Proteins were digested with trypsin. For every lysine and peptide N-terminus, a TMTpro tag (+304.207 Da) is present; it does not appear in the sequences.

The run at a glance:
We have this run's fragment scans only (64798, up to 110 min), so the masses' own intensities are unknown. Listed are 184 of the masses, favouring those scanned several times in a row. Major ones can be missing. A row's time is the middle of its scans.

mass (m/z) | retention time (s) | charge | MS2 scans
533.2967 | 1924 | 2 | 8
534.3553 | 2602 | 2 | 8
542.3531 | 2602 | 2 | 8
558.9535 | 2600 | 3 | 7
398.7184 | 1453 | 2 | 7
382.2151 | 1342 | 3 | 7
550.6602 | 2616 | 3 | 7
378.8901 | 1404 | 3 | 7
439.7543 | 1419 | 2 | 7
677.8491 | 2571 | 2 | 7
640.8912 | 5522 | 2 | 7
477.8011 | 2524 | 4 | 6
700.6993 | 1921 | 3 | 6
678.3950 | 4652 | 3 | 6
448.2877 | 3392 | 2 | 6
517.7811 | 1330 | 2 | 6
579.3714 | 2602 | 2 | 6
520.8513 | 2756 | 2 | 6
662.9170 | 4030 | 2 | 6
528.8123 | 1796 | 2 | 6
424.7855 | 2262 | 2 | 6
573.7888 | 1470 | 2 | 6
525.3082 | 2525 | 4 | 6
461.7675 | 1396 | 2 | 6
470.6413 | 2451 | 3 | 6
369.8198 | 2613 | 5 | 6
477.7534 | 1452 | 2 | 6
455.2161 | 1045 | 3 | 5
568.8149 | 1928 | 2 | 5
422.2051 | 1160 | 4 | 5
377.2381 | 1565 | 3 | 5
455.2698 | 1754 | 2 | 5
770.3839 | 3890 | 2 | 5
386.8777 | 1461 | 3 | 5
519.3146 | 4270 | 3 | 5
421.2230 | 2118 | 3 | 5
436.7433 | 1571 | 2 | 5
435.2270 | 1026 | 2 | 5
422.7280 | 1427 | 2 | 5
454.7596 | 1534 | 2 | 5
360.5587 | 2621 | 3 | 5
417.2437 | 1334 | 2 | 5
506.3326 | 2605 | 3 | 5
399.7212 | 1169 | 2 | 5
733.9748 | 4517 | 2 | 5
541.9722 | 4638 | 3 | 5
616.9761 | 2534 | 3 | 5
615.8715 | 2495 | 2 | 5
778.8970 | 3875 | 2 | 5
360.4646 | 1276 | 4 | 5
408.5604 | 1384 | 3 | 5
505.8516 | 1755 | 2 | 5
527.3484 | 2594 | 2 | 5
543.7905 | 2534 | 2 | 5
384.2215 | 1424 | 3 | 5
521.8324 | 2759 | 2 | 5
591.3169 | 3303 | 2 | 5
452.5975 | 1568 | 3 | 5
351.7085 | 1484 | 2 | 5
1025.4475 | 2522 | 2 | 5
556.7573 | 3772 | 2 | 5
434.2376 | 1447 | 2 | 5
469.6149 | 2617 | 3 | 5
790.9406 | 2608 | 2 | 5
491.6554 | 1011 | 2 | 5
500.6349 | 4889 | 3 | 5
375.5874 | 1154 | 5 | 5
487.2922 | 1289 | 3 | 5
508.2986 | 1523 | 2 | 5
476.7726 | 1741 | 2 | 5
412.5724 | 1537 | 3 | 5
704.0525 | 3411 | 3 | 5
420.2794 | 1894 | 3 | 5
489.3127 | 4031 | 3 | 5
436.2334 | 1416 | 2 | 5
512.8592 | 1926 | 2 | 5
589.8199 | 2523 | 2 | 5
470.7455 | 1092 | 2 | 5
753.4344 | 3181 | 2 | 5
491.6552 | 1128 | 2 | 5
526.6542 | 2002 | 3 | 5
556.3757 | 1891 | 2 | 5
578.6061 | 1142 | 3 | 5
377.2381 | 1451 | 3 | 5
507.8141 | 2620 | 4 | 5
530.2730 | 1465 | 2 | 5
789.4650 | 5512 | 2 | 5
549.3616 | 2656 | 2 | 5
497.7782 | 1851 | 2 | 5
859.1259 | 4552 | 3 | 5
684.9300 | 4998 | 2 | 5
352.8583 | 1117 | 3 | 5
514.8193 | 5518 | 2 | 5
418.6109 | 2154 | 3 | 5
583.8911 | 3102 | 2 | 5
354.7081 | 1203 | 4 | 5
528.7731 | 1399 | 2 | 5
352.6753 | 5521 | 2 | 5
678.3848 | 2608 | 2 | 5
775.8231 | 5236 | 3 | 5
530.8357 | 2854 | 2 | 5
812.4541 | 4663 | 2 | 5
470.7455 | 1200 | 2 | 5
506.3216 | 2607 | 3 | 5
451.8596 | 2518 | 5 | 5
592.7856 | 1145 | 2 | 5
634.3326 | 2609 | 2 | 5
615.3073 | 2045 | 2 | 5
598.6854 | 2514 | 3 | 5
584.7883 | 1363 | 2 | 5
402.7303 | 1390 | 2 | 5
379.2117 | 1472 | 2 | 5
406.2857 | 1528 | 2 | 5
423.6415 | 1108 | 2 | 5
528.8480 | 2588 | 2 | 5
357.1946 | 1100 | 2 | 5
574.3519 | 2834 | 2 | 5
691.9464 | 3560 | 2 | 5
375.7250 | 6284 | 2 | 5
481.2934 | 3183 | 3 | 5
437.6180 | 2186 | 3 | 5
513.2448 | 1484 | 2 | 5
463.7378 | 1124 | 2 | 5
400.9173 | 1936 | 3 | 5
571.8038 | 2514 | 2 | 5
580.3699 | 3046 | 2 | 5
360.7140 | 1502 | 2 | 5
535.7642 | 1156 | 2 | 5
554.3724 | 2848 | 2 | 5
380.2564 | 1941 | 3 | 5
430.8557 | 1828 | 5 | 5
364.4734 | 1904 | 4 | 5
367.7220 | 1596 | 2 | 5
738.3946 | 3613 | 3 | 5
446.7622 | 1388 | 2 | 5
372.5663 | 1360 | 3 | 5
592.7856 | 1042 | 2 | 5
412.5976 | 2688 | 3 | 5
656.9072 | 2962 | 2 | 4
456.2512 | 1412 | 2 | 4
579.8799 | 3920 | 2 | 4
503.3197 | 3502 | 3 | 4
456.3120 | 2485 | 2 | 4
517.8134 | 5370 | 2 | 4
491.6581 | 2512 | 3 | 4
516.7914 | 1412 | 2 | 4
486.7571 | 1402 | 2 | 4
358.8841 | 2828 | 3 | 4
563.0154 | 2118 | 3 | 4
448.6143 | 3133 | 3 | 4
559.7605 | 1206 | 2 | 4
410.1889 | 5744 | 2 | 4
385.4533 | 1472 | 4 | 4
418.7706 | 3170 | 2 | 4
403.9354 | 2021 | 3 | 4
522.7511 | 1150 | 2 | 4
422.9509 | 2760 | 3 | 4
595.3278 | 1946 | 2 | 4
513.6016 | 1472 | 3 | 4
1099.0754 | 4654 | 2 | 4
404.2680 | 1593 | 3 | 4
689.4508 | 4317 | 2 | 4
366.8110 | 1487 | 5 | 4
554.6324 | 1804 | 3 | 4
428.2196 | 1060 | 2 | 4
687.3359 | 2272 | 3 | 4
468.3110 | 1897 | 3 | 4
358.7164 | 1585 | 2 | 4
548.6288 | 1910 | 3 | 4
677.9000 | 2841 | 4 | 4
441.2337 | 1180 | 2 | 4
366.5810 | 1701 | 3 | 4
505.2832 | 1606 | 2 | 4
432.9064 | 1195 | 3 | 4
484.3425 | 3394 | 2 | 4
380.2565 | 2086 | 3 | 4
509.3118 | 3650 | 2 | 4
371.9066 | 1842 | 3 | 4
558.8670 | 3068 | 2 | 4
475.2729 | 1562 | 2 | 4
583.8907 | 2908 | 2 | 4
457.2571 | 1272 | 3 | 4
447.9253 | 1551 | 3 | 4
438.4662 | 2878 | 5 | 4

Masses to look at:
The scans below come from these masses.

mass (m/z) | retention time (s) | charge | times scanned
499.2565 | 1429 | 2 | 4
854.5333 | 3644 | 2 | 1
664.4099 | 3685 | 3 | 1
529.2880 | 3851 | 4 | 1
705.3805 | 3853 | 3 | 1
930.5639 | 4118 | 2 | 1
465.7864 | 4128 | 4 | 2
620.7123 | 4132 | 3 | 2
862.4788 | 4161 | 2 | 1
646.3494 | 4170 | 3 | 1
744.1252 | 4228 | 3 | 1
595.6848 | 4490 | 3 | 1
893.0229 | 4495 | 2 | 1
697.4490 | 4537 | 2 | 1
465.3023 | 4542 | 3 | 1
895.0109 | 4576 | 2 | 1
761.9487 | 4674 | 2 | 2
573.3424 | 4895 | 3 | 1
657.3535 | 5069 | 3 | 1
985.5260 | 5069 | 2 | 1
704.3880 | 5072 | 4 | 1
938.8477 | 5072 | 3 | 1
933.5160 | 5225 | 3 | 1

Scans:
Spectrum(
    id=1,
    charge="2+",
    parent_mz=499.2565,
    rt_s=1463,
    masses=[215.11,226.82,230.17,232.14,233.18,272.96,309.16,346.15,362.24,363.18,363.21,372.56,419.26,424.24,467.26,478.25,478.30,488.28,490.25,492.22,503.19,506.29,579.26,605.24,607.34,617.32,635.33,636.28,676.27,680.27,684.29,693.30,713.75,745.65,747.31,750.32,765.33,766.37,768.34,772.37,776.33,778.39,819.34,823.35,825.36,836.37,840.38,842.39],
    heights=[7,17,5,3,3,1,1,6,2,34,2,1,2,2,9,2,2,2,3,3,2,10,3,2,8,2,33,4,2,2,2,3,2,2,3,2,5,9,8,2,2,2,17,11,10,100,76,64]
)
Hits:
1) GGSEMGR	confident
Assigned peaks:
y3	363.18
b4	635.33
b3	506.29
b5	766.37
a4	607.34
y2-NH3	215.11
y3-NH3	346.15
y6	636.28
p-H2O++	490.25
y4	492.22
y2	232.14
y5	579.26
b3-H2O	488.28
a3	478.30
b4-H2O	617.32
b2	419.26
b1	362.24

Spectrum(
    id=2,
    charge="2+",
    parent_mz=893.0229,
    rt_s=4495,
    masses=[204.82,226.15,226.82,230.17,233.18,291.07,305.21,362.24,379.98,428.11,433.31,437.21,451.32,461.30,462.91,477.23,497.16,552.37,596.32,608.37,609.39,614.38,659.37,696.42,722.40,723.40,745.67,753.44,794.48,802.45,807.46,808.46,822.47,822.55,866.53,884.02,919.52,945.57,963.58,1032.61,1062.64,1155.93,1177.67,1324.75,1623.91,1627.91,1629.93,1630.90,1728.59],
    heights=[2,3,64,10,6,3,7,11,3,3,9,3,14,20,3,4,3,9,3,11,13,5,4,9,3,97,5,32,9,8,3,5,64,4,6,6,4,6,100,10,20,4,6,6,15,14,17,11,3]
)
Hits:
1) GVFDVPIGSGTK	confident
Assigned peaks:
y7	963.58
b4	723.40
b5	822.47
y5	753.44
b2	461.30
y8	1062.64
y1	451.32
y3	609.39
b1	362.24
b3	608.37
b7	1032.61
a5	794.48
y4	696.42
a2	433.31
y2	552.37
tag ion	305.21
y6	866.53
p-H2O++	884.02
y9	1177.67
y10	1324.75
y7-H2O	945.57
b6	919.52

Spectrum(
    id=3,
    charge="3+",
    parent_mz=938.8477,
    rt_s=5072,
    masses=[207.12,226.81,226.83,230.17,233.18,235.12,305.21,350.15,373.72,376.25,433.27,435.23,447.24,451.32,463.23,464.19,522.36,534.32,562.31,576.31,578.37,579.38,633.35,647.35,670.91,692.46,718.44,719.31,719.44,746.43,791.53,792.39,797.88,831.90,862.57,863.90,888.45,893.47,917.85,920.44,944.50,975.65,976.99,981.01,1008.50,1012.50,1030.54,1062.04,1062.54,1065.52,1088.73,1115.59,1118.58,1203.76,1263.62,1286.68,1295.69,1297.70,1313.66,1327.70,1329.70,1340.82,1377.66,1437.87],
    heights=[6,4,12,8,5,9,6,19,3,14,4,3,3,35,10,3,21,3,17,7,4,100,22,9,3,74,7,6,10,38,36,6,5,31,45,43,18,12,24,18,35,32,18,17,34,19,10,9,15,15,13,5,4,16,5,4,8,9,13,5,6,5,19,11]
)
Hits:
1) AGEALM(+15.99)DGPTNPHDILAVLGAK	confident
Assigned peaks:
y3	579.38
y4	692.46
y6	862.57
b14++	863.90
b5	746.43
y5	791.53
y1	451.32
b7-CH4SO	944.50
b7	1008.50
y7	975.65
b4	633.35
y2	522.36
b11	1377.66
internal PHD	350.15
b17++	1012.50
b15++	920.44
b16++	976.99
b3	562.31
y9	1203.76
b8	1065.52
b18++ M+1	1062.54
b1	376.25
b11-CH4SO	1313.66
y8	1088.73
b6	893.47
y11	1437.87
y11++	719.44
internal PHDI	463.23
b18++	1062.04
internal PHDILA	647.35
internal PH	235.12
internal PHDIL	576.31
a5	718.44
tag ion	305.21
internal PH-CO	207.12
b13-NH3++	797.88
y10	1340.82
b10	1263.62
b19++	1118.58
b2	433.27
internal NPHD	464.19
y10++	670.91
a3	534.32

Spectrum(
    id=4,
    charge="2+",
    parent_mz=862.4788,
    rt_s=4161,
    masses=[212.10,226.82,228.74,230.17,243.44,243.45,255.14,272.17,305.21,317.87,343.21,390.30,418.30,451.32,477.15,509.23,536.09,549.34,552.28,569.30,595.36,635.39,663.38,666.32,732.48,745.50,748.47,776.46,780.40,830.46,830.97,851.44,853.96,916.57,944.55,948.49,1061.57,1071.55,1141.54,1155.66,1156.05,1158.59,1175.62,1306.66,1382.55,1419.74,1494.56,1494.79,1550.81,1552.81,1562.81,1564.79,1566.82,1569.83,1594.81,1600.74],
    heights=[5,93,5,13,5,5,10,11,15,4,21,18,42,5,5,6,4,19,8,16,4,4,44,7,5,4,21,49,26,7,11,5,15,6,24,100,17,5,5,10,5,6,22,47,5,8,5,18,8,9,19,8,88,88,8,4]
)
Hits:
1) LMNLPAPNPEAPR	confident
Assigned peaks:
y9	948.49
b4	776.46
y12	1306.66
b3	663.38
b1	418.30
y7	780.40
b6	944.55
y11	1175.62
a4	748.47
y3	343.21
b2	549.34
a1	390.30
y10	1061.57
y5	569.30
p-NH3++	853.96
tag ion	305.21
y2	272.17
y2-NH3	255.14
b8	1155.66
y5-NH3	552.28
y6-NH3	666.32
internal PNPEA	509.23
y11-NH3	1158.59
y8	851.44
internal PN	212.10
a3	635.39

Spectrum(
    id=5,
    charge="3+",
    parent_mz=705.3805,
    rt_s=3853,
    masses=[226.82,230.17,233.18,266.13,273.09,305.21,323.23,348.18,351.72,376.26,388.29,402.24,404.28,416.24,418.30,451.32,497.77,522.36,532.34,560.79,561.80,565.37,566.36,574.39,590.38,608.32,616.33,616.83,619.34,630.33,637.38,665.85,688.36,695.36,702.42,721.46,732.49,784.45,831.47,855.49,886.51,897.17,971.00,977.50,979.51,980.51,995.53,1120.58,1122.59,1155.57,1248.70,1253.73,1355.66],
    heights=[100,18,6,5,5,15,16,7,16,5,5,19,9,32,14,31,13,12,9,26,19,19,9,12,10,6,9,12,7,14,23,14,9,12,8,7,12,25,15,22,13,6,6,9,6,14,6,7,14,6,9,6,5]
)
Hits:
1) LFHEYQHAFADK	confident
Assigned peaks:
b4++	416.24
y1	451.32
y4	784.45
y3	637.38
y5	855.49
b6++	561.80
b2	565.37
b3++	351.72
b4	831.47
tag ion	305.21
b8++	665.85
b6	1122.59
b7++	630.33
b1	418.30
b5++	497.77
b3	702.42

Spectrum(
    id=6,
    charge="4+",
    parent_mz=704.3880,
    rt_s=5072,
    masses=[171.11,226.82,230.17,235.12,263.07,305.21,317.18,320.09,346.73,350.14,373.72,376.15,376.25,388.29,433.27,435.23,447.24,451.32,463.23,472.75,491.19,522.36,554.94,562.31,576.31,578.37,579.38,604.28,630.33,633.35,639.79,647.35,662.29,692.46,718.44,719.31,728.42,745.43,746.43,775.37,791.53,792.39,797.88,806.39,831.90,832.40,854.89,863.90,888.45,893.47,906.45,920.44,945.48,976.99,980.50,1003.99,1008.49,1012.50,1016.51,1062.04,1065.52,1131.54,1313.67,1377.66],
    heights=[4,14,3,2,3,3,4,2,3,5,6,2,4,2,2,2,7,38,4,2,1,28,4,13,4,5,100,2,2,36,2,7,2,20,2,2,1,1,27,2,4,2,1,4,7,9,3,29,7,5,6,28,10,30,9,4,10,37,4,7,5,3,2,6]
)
The same neutral mass as scan 3, in a different charge state and at about the same time. Shared peaks include that scan's b16++, b17++, b18++, y1, y2, y3, y4 and y5.
Hits:
1) AGEALM(+15.99)DGPTNPHDILAVLGAK	confident
Assigned peaks:
y3	579.38
y1	451.32
b17++	1012.50
b4	633.35
b16++	976.99
b14++	863.90
b15++	920.44
y2	522.36
b5	746.43
y4	692.46
b3	562.31
b7	1008.49
a7	980.50
b18++	1062.04
internal PHDILA	647.35
b11	1377.66
b8	1065.52
internal PHD	350.14
b6	893.47
internal PHDIL	576.31
y5	791.53
internal PHDI	463.23
b17-NH3++	1003.99
b1	376.25
b13++	806.39
internal AV	171.11
y4++	346.73
internal M(+15.99)D	263.07
b14-H2O++	854.89
tag ion	305.21
internal M(+15.99)DG	320.09
internal PTNPHD	662.29
a5	718.44
internal LM(+15.99)D	376.15
internal PH	235.12
b2	433.27
b11-CH4SO	1313.67
b13-NH3++	797.88
b5-H2O	728.42

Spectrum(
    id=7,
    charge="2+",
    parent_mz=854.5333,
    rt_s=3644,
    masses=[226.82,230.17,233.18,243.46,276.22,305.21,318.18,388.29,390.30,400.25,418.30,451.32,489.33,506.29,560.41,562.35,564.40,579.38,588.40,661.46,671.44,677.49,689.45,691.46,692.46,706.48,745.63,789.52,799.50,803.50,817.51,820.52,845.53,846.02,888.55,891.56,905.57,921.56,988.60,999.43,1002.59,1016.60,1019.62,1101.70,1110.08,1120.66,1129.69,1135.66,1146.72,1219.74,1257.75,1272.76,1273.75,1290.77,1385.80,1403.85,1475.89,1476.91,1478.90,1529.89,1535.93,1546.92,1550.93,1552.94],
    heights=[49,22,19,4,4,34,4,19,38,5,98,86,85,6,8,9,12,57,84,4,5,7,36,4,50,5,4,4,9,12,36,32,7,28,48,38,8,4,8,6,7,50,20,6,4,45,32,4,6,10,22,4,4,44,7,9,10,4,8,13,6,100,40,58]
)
Hits:
1) IAVTQAQLQK	confident
Assigned peaks:
b1	418.30
y1	451.32
b2	489.33
b3	588.40
y2	579.38
y3	692.46
b7	1016.60
b6	888.55
y7	1120.66
y9	1290.77
a1	390.30
y5	891.56
b5	817.51
b4	689.45
tag ion	305.21
b8	1129.69
y4	820.52
p-NH3++	846.02
b9	1257.75
y6	1019.62
y4-NH3	803.50
y8	1219.74
b5-H2O	799.50
y2-NH3	562.35
a3	560.41
a7	988.60
p-H2O++	845.53
y6-NH3	1002.59
a8	1101.70
b4-H2O	671.44
y9-NH3	1273.75
a5	789.52
y9-H2O	1272.76
a4	661.46

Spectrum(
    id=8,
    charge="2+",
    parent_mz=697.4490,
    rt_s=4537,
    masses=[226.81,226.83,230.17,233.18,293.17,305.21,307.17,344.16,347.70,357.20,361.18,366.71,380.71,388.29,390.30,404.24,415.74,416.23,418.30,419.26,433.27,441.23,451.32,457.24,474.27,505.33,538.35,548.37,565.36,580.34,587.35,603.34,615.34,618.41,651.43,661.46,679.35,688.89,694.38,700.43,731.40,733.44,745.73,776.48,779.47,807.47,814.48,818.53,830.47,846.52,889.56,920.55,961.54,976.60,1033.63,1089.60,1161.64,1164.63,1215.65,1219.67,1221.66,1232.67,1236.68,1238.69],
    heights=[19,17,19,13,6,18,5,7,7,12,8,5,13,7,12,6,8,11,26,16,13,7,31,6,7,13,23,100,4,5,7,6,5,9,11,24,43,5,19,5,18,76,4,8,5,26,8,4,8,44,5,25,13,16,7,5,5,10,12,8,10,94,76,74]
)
Hits:
1) ISLDIPK	confident
Assigned peaks:
y2	548.37
b4	733.44
b5	846.52
y1	451.32
b1	418.30
y3	661.46
tag ion	305.21
y6	976.60
b2	505.33
a1	390.30
b3	618.41
y4	776.48
y5	889.56
a5	818.53
Likely also present: QFNLLIGER [z=2] - y3 361.18, y4 474.27, b2 580.34, y5 587.35, b3 694.38, y6 700.43, b4 807.47, y7 814.48, b5 920.55, y8 961.54, b6 1033.63

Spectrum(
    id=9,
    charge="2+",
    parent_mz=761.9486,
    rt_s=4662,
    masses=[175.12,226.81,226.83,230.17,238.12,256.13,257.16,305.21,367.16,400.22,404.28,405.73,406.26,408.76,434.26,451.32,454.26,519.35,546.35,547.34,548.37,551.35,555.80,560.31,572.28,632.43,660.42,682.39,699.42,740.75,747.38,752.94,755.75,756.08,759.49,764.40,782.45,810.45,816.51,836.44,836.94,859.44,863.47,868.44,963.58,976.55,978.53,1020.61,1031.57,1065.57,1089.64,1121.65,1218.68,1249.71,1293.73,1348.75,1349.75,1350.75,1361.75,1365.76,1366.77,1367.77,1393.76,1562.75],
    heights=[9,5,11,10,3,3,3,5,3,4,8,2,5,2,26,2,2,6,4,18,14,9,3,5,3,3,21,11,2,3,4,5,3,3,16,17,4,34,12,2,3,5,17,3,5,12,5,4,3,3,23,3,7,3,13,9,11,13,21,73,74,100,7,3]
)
Hits:
1) ELLVGFGTQVR	confident
Assigned peaks:
b1	434.26
y10	1089.64
b3	660.42
b2	547.34
y8	863.47
y7	764.40
b4	759.49
b5	816.51
y9	976.55
y1	175.12
a2	519.35
tag ion	305.21
y5	560.31
p-H2O++	752.94
b6	963.58
a1	406.26
y7-NH3	747.38
b7	1020.61
y2-NH3	257.16
b8	1121.65
b9	1249.71
a3	632.43

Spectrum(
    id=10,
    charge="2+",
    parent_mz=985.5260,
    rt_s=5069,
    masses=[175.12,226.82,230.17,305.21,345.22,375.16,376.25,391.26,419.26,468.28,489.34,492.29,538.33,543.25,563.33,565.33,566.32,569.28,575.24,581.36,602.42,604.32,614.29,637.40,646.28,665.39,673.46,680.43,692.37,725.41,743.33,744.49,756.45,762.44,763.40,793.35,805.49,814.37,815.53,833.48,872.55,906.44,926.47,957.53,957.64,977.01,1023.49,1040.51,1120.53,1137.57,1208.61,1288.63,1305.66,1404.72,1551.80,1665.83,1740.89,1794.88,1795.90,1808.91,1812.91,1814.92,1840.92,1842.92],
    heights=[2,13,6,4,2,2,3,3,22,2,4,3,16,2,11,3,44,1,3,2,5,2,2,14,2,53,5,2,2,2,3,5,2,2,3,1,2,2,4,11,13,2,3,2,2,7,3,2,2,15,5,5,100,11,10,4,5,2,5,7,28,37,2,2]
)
Hits:
1) NFVPAPNYAEAFLGR	confident
Assigned peaks:
y12	1305.66
b3	665.39
b2	566.32
b1	419.26
a2	538.33
y10	1137.57
a3	637.40
y13	1404.72
y5	563.33
b5	833.48
y14	1551.80
p-NH3++	977.01
y12-NH3	1288.63
y11	1208.61
tag ion	305.21
y4	492.29
y9-NH3	1023.49
y7	763.40
internal PNYAE	575.24
y8	926.47
a1	391.26
internal PNY	375.16
internal PNYAEA	646.28
y1	175.12
y6	692.37
a5	805.49
b4	762.44
internal PAPNY	543.25
internal PAPNYA	614.29
y10-NH3	1120.53
y9	1040.51
y3	345.22
y10++	569.28

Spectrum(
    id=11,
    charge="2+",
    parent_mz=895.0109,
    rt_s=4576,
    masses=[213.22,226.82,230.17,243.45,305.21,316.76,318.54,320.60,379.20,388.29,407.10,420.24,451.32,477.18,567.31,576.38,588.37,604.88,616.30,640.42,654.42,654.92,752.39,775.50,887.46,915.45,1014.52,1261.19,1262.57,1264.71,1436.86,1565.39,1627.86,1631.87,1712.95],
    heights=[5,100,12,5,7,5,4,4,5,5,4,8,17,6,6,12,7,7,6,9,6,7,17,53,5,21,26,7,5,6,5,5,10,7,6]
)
Hits:
1) DFNAYVPNLK	confident
Assigned peaks:
y4	775.50
b6	1014.52
b5	915.45
b4	752.39
y1	451.32
b1	420.24
tag ion	305.21
b2	567.31

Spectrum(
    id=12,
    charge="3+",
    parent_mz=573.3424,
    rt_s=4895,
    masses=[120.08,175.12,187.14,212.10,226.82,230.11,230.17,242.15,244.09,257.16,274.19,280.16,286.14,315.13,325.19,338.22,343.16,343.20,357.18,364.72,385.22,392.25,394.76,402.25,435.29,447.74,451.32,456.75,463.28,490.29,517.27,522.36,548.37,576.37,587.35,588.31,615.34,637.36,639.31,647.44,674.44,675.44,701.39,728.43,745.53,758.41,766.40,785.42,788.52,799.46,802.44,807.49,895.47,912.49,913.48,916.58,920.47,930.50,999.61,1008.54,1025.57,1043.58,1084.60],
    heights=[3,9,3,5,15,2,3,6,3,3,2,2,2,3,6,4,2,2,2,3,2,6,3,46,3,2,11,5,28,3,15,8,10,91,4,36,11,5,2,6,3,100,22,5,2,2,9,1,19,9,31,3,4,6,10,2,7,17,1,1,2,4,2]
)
Hits:
1) SALVIQTLAN(+0.98)GAVR	confident
Assigned peaks:
b4	675.44
b3	576.37
y4	402.25
y6	588.31
y8	802.44
b2	463.28
y7	701.39
b5	788.52
y9	930.50
y5	517.27
y9-NH3	913.48
a3	548.37
y1	175.12
b1	392.25
y9-H2O	912.49
a4	647.44
internal IQT-H2O	325.19
internal IQ	242.15
internal QT-H2O	212.10
y9-H2O++	456.75
y10	1043.58
y2-NH3	257.16
internal AN(+0.98)G	244.09
a2	435.29
internal AN(+0.98)GA	315.13
internal QT	230.11
internal LAN(+0.98)G	357.18
internal IQT	343.20
y4-NH3	385.22
y2	274.19
y10-H2O	1025.57
internal N(+0.98)GAV	343.16
b6	916.58
b7-H2O	999.61

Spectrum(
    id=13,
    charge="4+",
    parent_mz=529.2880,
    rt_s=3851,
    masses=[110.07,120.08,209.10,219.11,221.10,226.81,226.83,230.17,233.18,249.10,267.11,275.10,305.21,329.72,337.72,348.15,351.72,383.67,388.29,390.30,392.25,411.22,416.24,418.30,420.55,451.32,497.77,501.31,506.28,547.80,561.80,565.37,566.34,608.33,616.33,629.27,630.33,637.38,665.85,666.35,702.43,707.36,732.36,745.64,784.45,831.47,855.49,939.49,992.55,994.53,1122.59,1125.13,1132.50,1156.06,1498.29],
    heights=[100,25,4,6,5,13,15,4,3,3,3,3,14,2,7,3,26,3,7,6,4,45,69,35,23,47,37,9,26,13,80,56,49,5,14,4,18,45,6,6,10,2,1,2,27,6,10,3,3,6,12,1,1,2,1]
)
Same neutral mass as scan 5, in a different charge state and at about the same time. Recurring here: scan 5's b6, b6++, b7++, b8++, y1, y3, y4 and y5.
Hits:
1) LFHEYQHAFADK	confident
Assigned peaks:
imm(H)	110.07
b6++	561.80
b4++	416.24
b2	565.37
y2	566.34
y1	451.32
y3	637.38
b5++	497.77
b1	418.30
y4	784.45
b3++	351.72
imm(F)	120.08
b7+++	420.55
b7++	630.33
tag ion	305.21
b6	1122.59
y5	855.49
b3	702.43
b8++ M+1	666.35
a1	390.30
internal AF	219.11
b4	831.47
b8++	665.85
b5	994.53
internal HA	209.10
internal HE-H2O	249.10
internal HE	267.11
y6	992.55

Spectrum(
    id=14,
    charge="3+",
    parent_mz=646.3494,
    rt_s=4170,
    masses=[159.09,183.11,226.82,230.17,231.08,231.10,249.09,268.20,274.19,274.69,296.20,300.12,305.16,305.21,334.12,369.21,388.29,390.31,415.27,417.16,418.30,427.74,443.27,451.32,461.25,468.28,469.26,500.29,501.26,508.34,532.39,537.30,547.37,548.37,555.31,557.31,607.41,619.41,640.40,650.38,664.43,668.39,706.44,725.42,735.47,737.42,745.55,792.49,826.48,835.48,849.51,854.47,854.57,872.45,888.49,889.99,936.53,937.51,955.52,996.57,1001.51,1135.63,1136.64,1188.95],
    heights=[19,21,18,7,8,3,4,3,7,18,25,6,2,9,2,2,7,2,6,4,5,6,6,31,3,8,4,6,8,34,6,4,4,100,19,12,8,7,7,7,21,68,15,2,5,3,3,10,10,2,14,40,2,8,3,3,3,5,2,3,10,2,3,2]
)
Hits:
1) YSLWM(+15.99)TESAPK	confident
Assigned peaks:
y2	548.37
b3	668.39
b4	854.47
y1	451.32
b2	555.31
imm(W)	159.09
y2++	274.69
y4	706.44
a4	826.48
b5	1001.51
tag ion	305.21
b1	468.28
internal M(+15.99)T-H2O	231.08
b3-H2O	650.38
y3	619.41
a3	640.40
b5-CH4SO	937.51
internal M(+15.99)T	249.09
b2-H2O	537.30
internal TE	231.10
y6	936.53
y5	835.48
internal WM(+15.99)	334.12

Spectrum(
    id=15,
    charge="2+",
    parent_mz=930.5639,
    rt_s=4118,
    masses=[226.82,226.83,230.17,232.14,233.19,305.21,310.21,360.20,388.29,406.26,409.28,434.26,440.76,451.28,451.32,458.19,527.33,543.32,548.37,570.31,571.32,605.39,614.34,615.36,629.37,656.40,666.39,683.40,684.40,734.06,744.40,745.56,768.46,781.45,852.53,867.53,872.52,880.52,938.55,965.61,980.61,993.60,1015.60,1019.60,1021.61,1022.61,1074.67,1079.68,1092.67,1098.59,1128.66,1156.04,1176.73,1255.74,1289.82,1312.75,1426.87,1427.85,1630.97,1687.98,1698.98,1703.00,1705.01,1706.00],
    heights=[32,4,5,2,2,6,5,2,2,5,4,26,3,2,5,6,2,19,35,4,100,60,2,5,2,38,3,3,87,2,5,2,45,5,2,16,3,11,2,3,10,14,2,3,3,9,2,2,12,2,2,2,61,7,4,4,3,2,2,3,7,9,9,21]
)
Hits:
1) EHIPVLVYGPK	confident
Assigned peaks:
b2	571.32
b3	684.40
y8	1176.73
y3	605.39
y4	768.46
a3	656.40
y2	548.37
b1	434.26
a2	543.32
y5	867.53
b6	993.60
b7	1092.67
b5	880.52
y6	980.61
b8	1255.74
tag ion	305.21
y1	451.32
internal IPV	310.21
a1	406.26
b4	781.45
y9	1289.82
internal PVLV	409.28
b9	1312.75
a6	965.61
y10	1426.87
b3-H2O	666.39
b5++	440.76
internal PVLVYG	629.37
a5	852.53
y7	1079.68
b7-H2O	1074.67

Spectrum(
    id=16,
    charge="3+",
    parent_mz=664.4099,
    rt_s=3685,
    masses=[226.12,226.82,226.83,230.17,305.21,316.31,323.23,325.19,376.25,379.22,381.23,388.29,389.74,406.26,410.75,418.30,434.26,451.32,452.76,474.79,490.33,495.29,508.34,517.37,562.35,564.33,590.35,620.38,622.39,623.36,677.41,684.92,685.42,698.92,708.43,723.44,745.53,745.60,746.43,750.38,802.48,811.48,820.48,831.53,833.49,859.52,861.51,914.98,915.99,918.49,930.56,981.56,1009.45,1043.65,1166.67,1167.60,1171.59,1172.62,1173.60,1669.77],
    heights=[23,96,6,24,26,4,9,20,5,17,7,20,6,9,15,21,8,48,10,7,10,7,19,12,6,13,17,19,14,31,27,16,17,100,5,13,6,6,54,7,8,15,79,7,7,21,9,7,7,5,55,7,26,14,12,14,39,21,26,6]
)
Hits: unknown

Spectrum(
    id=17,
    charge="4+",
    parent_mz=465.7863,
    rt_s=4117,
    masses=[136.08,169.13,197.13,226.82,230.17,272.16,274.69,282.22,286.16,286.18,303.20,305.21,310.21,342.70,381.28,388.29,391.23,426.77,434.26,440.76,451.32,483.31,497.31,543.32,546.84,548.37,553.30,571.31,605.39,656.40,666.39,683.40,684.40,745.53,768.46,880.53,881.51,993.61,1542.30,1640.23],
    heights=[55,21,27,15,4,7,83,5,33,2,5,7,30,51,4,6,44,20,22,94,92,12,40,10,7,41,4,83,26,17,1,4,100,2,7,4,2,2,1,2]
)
Same neutral mass as scan 15, in a different charge state and at about the same time. The peaks in common include scan 15's b3, b5, b5++, b6, y1, y2, y3 and y4.
Hits:
1) EHIPVLVYGPK	confident
Assigned peaks:
b3	684.40
b5++	440.76
y1	451.32
y2++	274.69
b2	571.31
imm(Y)	136.08
b3++	342.70
b4++	391.23
y2	548.37
b6++	497.31
b2++	286.16
internal IPV	310.21
internal PV	197.13
y3	605.39
b1	434.26
internal PV-CO	169.13
a3	656.40
a2	543.32
tag ion	305.21
y4	768.46
b7++	546.84
y3++	303.20
b2-H2O	553.30
b5	880.53
b6	993.61
b3-H2O	666.39

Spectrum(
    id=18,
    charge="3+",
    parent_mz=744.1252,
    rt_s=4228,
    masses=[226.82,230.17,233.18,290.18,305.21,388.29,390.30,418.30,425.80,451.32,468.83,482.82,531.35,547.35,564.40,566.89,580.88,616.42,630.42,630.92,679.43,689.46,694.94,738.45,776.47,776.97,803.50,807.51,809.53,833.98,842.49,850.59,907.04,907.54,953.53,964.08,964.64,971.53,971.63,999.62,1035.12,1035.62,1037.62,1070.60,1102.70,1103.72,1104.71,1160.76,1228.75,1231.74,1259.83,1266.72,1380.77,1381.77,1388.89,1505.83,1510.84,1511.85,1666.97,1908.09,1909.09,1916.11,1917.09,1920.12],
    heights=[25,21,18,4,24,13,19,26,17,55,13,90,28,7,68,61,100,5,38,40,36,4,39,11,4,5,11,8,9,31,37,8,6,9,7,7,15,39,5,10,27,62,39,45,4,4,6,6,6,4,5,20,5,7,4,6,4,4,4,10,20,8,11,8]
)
Hits:
1) IKNPVVEYDLK	confident
Assigned peaks:
b5++	580.88
b3++	482.82
y2	564.40
y1	451.32
y6	1070.60
b6++ M+1	630.92
y5	971.53
b7++	694.94
b6++	630.42
y4	842.49
y3	679.43
b9++	833.98
b4++	531.35
b1	418.30
tag ion	305.21
y8	1266.72
a1	390.30
b2++	425.80
b3	964.64
p-NH3+++	738.45
y10++ M+1	907.54
b2	850.59
internal KN	547.35
y9 M+1	1381.77
y5-H2O	953.53
y10++	907.04
b5	1160.76
y9	1380.77
b6	1259.83
b8++ M+1	776.97
b9	1666.97
b8++	776.47

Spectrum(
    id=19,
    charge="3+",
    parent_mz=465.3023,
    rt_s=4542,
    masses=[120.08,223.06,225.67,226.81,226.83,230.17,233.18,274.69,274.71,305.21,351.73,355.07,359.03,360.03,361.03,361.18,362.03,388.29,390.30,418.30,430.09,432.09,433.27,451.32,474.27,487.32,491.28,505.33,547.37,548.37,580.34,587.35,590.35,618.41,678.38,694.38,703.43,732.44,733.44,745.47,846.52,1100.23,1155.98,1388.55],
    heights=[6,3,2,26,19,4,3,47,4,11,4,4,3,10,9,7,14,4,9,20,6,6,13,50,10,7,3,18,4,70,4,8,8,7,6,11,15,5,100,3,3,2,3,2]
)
The same neutral mass as scan 8, in a different charge state and at about the same time. The peaks in common include scan 8's b1, b2, b3, b4, b5, y1 and y2.
Hits:
1) ISLDIPK	confident
Assigned peaks:
b4	733.44
y2	548.37
y1	451.32
y2++	274.69
b1	418.30
b2	505.33
tag ion	305.21
a1	390.30
b3	618.41
b2-H2O	487.32
b5	846.52

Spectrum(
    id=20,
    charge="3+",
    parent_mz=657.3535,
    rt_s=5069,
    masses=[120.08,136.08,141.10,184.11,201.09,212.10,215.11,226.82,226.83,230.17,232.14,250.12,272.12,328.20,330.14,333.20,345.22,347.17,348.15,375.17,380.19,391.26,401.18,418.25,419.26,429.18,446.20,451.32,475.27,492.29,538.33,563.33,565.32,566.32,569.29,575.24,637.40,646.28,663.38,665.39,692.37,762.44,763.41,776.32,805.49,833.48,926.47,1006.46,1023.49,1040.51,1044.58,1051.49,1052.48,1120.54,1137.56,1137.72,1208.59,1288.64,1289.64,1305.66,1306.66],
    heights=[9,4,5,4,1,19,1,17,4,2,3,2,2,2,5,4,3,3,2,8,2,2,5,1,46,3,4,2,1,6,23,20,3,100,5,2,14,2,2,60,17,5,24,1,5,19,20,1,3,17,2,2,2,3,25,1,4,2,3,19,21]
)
The same neutral mass as scan 10, in a different charge state and at about the same time. Recurring here: scan 10's y6, y7, y8, y9, y10, y10++, y11 and y12.
Hits:
1) NFVPAPNYAEAFLGR	confident
Assigned peaks:
b2	566.32
b3	665.39
b1	419.26
y10	1137.56
y7	763.41
a2	538.33
y12 M+1	1306.66
y5	563.33
y8	926.47
b5	833.48
internal PN	212.10
y12	1305.66
y6	692.37
y9	1040.51
a3	637.40
imm(F)	120.08
internal PNY	375.17
y4	492.29
a5	805.49
internal EAF-H2O	330.14
y10++	569.29
b4	762.44
internal PN-CO	184.11
y11	1208.59
internal APNY	446.20
imm(Y)	136.08
y3	345.22
y9-NH3	1023.49
y12-NH3 M+1	1289.64
y2	232.14
y10-NH3	1120.54
y3-NH3	328.20
y12-NH3	1288.64
internal AEA	272.12
internal PNYAE	575.24
a1	391.26
internal PAPN	380.19
internal PNYAEA	646.28
internal EAF	348.15
b7	1044.58
y2-NH3	215.11
internal AE	201.09
y4-NH3	475.27

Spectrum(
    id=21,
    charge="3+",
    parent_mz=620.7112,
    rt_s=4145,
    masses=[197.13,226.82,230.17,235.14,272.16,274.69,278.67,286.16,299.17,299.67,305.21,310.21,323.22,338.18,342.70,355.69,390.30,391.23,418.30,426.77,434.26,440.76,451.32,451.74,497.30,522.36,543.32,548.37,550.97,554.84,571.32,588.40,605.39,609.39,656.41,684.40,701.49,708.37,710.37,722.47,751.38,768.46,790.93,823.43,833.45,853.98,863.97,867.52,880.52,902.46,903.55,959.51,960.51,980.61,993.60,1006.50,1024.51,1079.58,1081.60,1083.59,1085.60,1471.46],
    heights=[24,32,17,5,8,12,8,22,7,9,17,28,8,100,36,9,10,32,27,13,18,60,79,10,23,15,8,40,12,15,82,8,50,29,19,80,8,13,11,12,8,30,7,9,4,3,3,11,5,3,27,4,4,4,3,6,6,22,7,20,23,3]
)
Same neutral mass as scan 15, in a different charge state and at about the same time. Shared peaks include that scan's b5++, b6, y1, y2, y3, y4, y5 and y6.
Hits:
1) EHIPVLVYGPK	confident
Assigned peaks:
b2	571.32
b3	684.40
y1	451.32
b5++	440.76
y3	605.39
y2	548.37
b3++	342.70
b4++	391.23
y4	768.46
internal IPV	310.21
internal PV	197.13
b6++	497.30
b2++	286.16
a3	656.41
b1	434.26
tag ion	305.21
y2++	274.69
y5	867.52
a2	543.32
b5	880.52
y6	980.61
b6	993.60

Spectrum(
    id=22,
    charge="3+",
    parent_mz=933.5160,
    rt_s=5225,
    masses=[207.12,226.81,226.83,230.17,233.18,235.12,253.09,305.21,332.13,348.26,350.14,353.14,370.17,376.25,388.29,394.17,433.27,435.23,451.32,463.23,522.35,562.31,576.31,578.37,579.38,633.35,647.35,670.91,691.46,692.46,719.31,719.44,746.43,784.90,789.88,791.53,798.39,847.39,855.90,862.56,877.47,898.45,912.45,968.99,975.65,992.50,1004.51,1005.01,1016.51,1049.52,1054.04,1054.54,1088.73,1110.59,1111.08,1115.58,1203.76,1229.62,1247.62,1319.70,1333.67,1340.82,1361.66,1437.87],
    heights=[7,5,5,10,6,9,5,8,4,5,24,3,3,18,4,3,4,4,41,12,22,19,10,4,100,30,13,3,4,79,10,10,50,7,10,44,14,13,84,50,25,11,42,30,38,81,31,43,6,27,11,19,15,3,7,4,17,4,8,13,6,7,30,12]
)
Relative to scan 3, the neutral mass is about 16.00 Da lighter. Shared peaks include scan 3's y6, y7, y8, y9, y10, y10++, y11 and y11++. Shifted by that mass: that scan's b6 to 877.47, b7 to 992.50, b8 to 1049.52, b10 to 1247.62, b11 to 1361.66.
Hits:
1) AGEALMDGPTNPHDILAVLGAK	confident
Assigned peaks:
y3	579.38
b14++	855.90
b7	992.50
y4	692.46
b5	746.43
y6	862.56
y5	791.53
b17++ M+1	1005.01
b15++	912.45
y1	451.32
y7	975.65
b17++	1004.51
b16++	968.99
b11	1361.66
b4	633.35
b8	1049.52
b6	877.47
internal PHD	350.14
y2	522.35
b18++ M+1	1054.54
b3	562.31
b1	376.25
y9	1203.76
y8	1088.73
b13++	798.39
b14-NH3++	847.39
internal PHDILA	647.35
y11	1437.87
internal PHDI	463.23
b18++	1054.04
y11++	719.44
b13-NH3++	789.88
internal PHDIL	576.31
internal PH	235.12
b10	1247.62
tag ion	305.21
y10	1340.82
b19++ M+1	1111.08
internal PH-CO	207.12
a11	1333.67
internal HD	253.09
a1	348.26
b2	433.27
b10-H2O	1229.62
y10++	670.91
internal GPTN	370.17
b19++	1110.59

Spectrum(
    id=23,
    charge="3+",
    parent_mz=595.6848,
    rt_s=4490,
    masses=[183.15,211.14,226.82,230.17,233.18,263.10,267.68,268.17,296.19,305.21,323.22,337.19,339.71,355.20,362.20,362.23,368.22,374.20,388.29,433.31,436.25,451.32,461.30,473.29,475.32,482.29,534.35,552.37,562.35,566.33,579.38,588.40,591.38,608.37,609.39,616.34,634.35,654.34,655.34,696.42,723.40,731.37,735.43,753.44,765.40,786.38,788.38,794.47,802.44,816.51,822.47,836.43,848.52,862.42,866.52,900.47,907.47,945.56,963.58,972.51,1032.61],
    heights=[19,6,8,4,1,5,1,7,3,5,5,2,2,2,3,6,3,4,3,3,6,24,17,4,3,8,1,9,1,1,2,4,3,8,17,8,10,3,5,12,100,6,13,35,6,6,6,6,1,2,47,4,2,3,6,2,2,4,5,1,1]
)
The same neutral mass as scan 2, in a different charge state and at about the same time. Shared peaks include scan 2's b7, y1, y2, y3, y4, y5, y6 and y7.
Hits:
1) GVFDVPIGSGTK	confident
Assigned peaks:
b4	723.40
b5	822.47
y5	753.44
y1	451.32
internal PI-CO	183.15
b2	461.30
y3	609.39
y5-H2O	735.43
y4	696.42
y2	552.37
y7++	482.29
b3	608.37
internal PIG	268.17
y6	866.52
internal PI	211.14
b1	362.23
a5	794.47
y7	963.58
tag ion	305.21
internal FD	263.10
y7-H2O++	473.29
a2	433.31
y3-H2O++	296.19
y5-H2O++	368.22
y3-H2O	591.38
y4-H2O++	339.71
y6-H2O	848.52
internal PIGS	355.20
b7	1032.61
y2-H2O++	267.68
y2-H2O	534.35

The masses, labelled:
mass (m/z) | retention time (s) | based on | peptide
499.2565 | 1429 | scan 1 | GGSEMGR
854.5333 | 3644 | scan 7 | IAVTQAQLQK
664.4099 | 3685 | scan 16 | unassigned
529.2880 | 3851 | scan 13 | LFHEYQHAFADK
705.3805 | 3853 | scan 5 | LFHEYQHAFADK
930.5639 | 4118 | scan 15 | EHIPVLVYGPK
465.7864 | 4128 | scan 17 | EHIPVLVYGPK
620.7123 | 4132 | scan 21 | EHIPVLVYGPK
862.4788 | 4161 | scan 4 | LMNLPAPNPEAPR
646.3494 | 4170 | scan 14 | YSLWM(+15.99)TESAPK
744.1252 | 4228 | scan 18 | IKNPVVEYDLK
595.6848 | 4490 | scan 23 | GVFDVPIGSGTK
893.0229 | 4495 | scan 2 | GVFDVPIGSGTK
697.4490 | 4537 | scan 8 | ISLDIPK
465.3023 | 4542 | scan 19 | ISLDIPK
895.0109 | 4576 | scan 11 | DFNAYVPNLK
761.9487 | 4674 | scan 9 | ELLVGFGTQVR
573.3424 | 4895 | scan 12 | SALVIQTLAN(+0.98)GAVR
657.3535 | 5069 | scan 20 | NFVPAPNYAEAFLGR
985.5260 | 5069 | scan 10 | NFVPAPNYAEAFLGR
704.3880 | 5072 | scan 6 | AGEALM(+15.99)DGPTNPHDILAVLGAK
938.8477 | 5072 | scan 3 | AGEALM(+15.99)DGPTNPHDILAVLGAK
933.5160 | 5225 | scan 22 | AGEALMDGPTNPHDILAVLGAK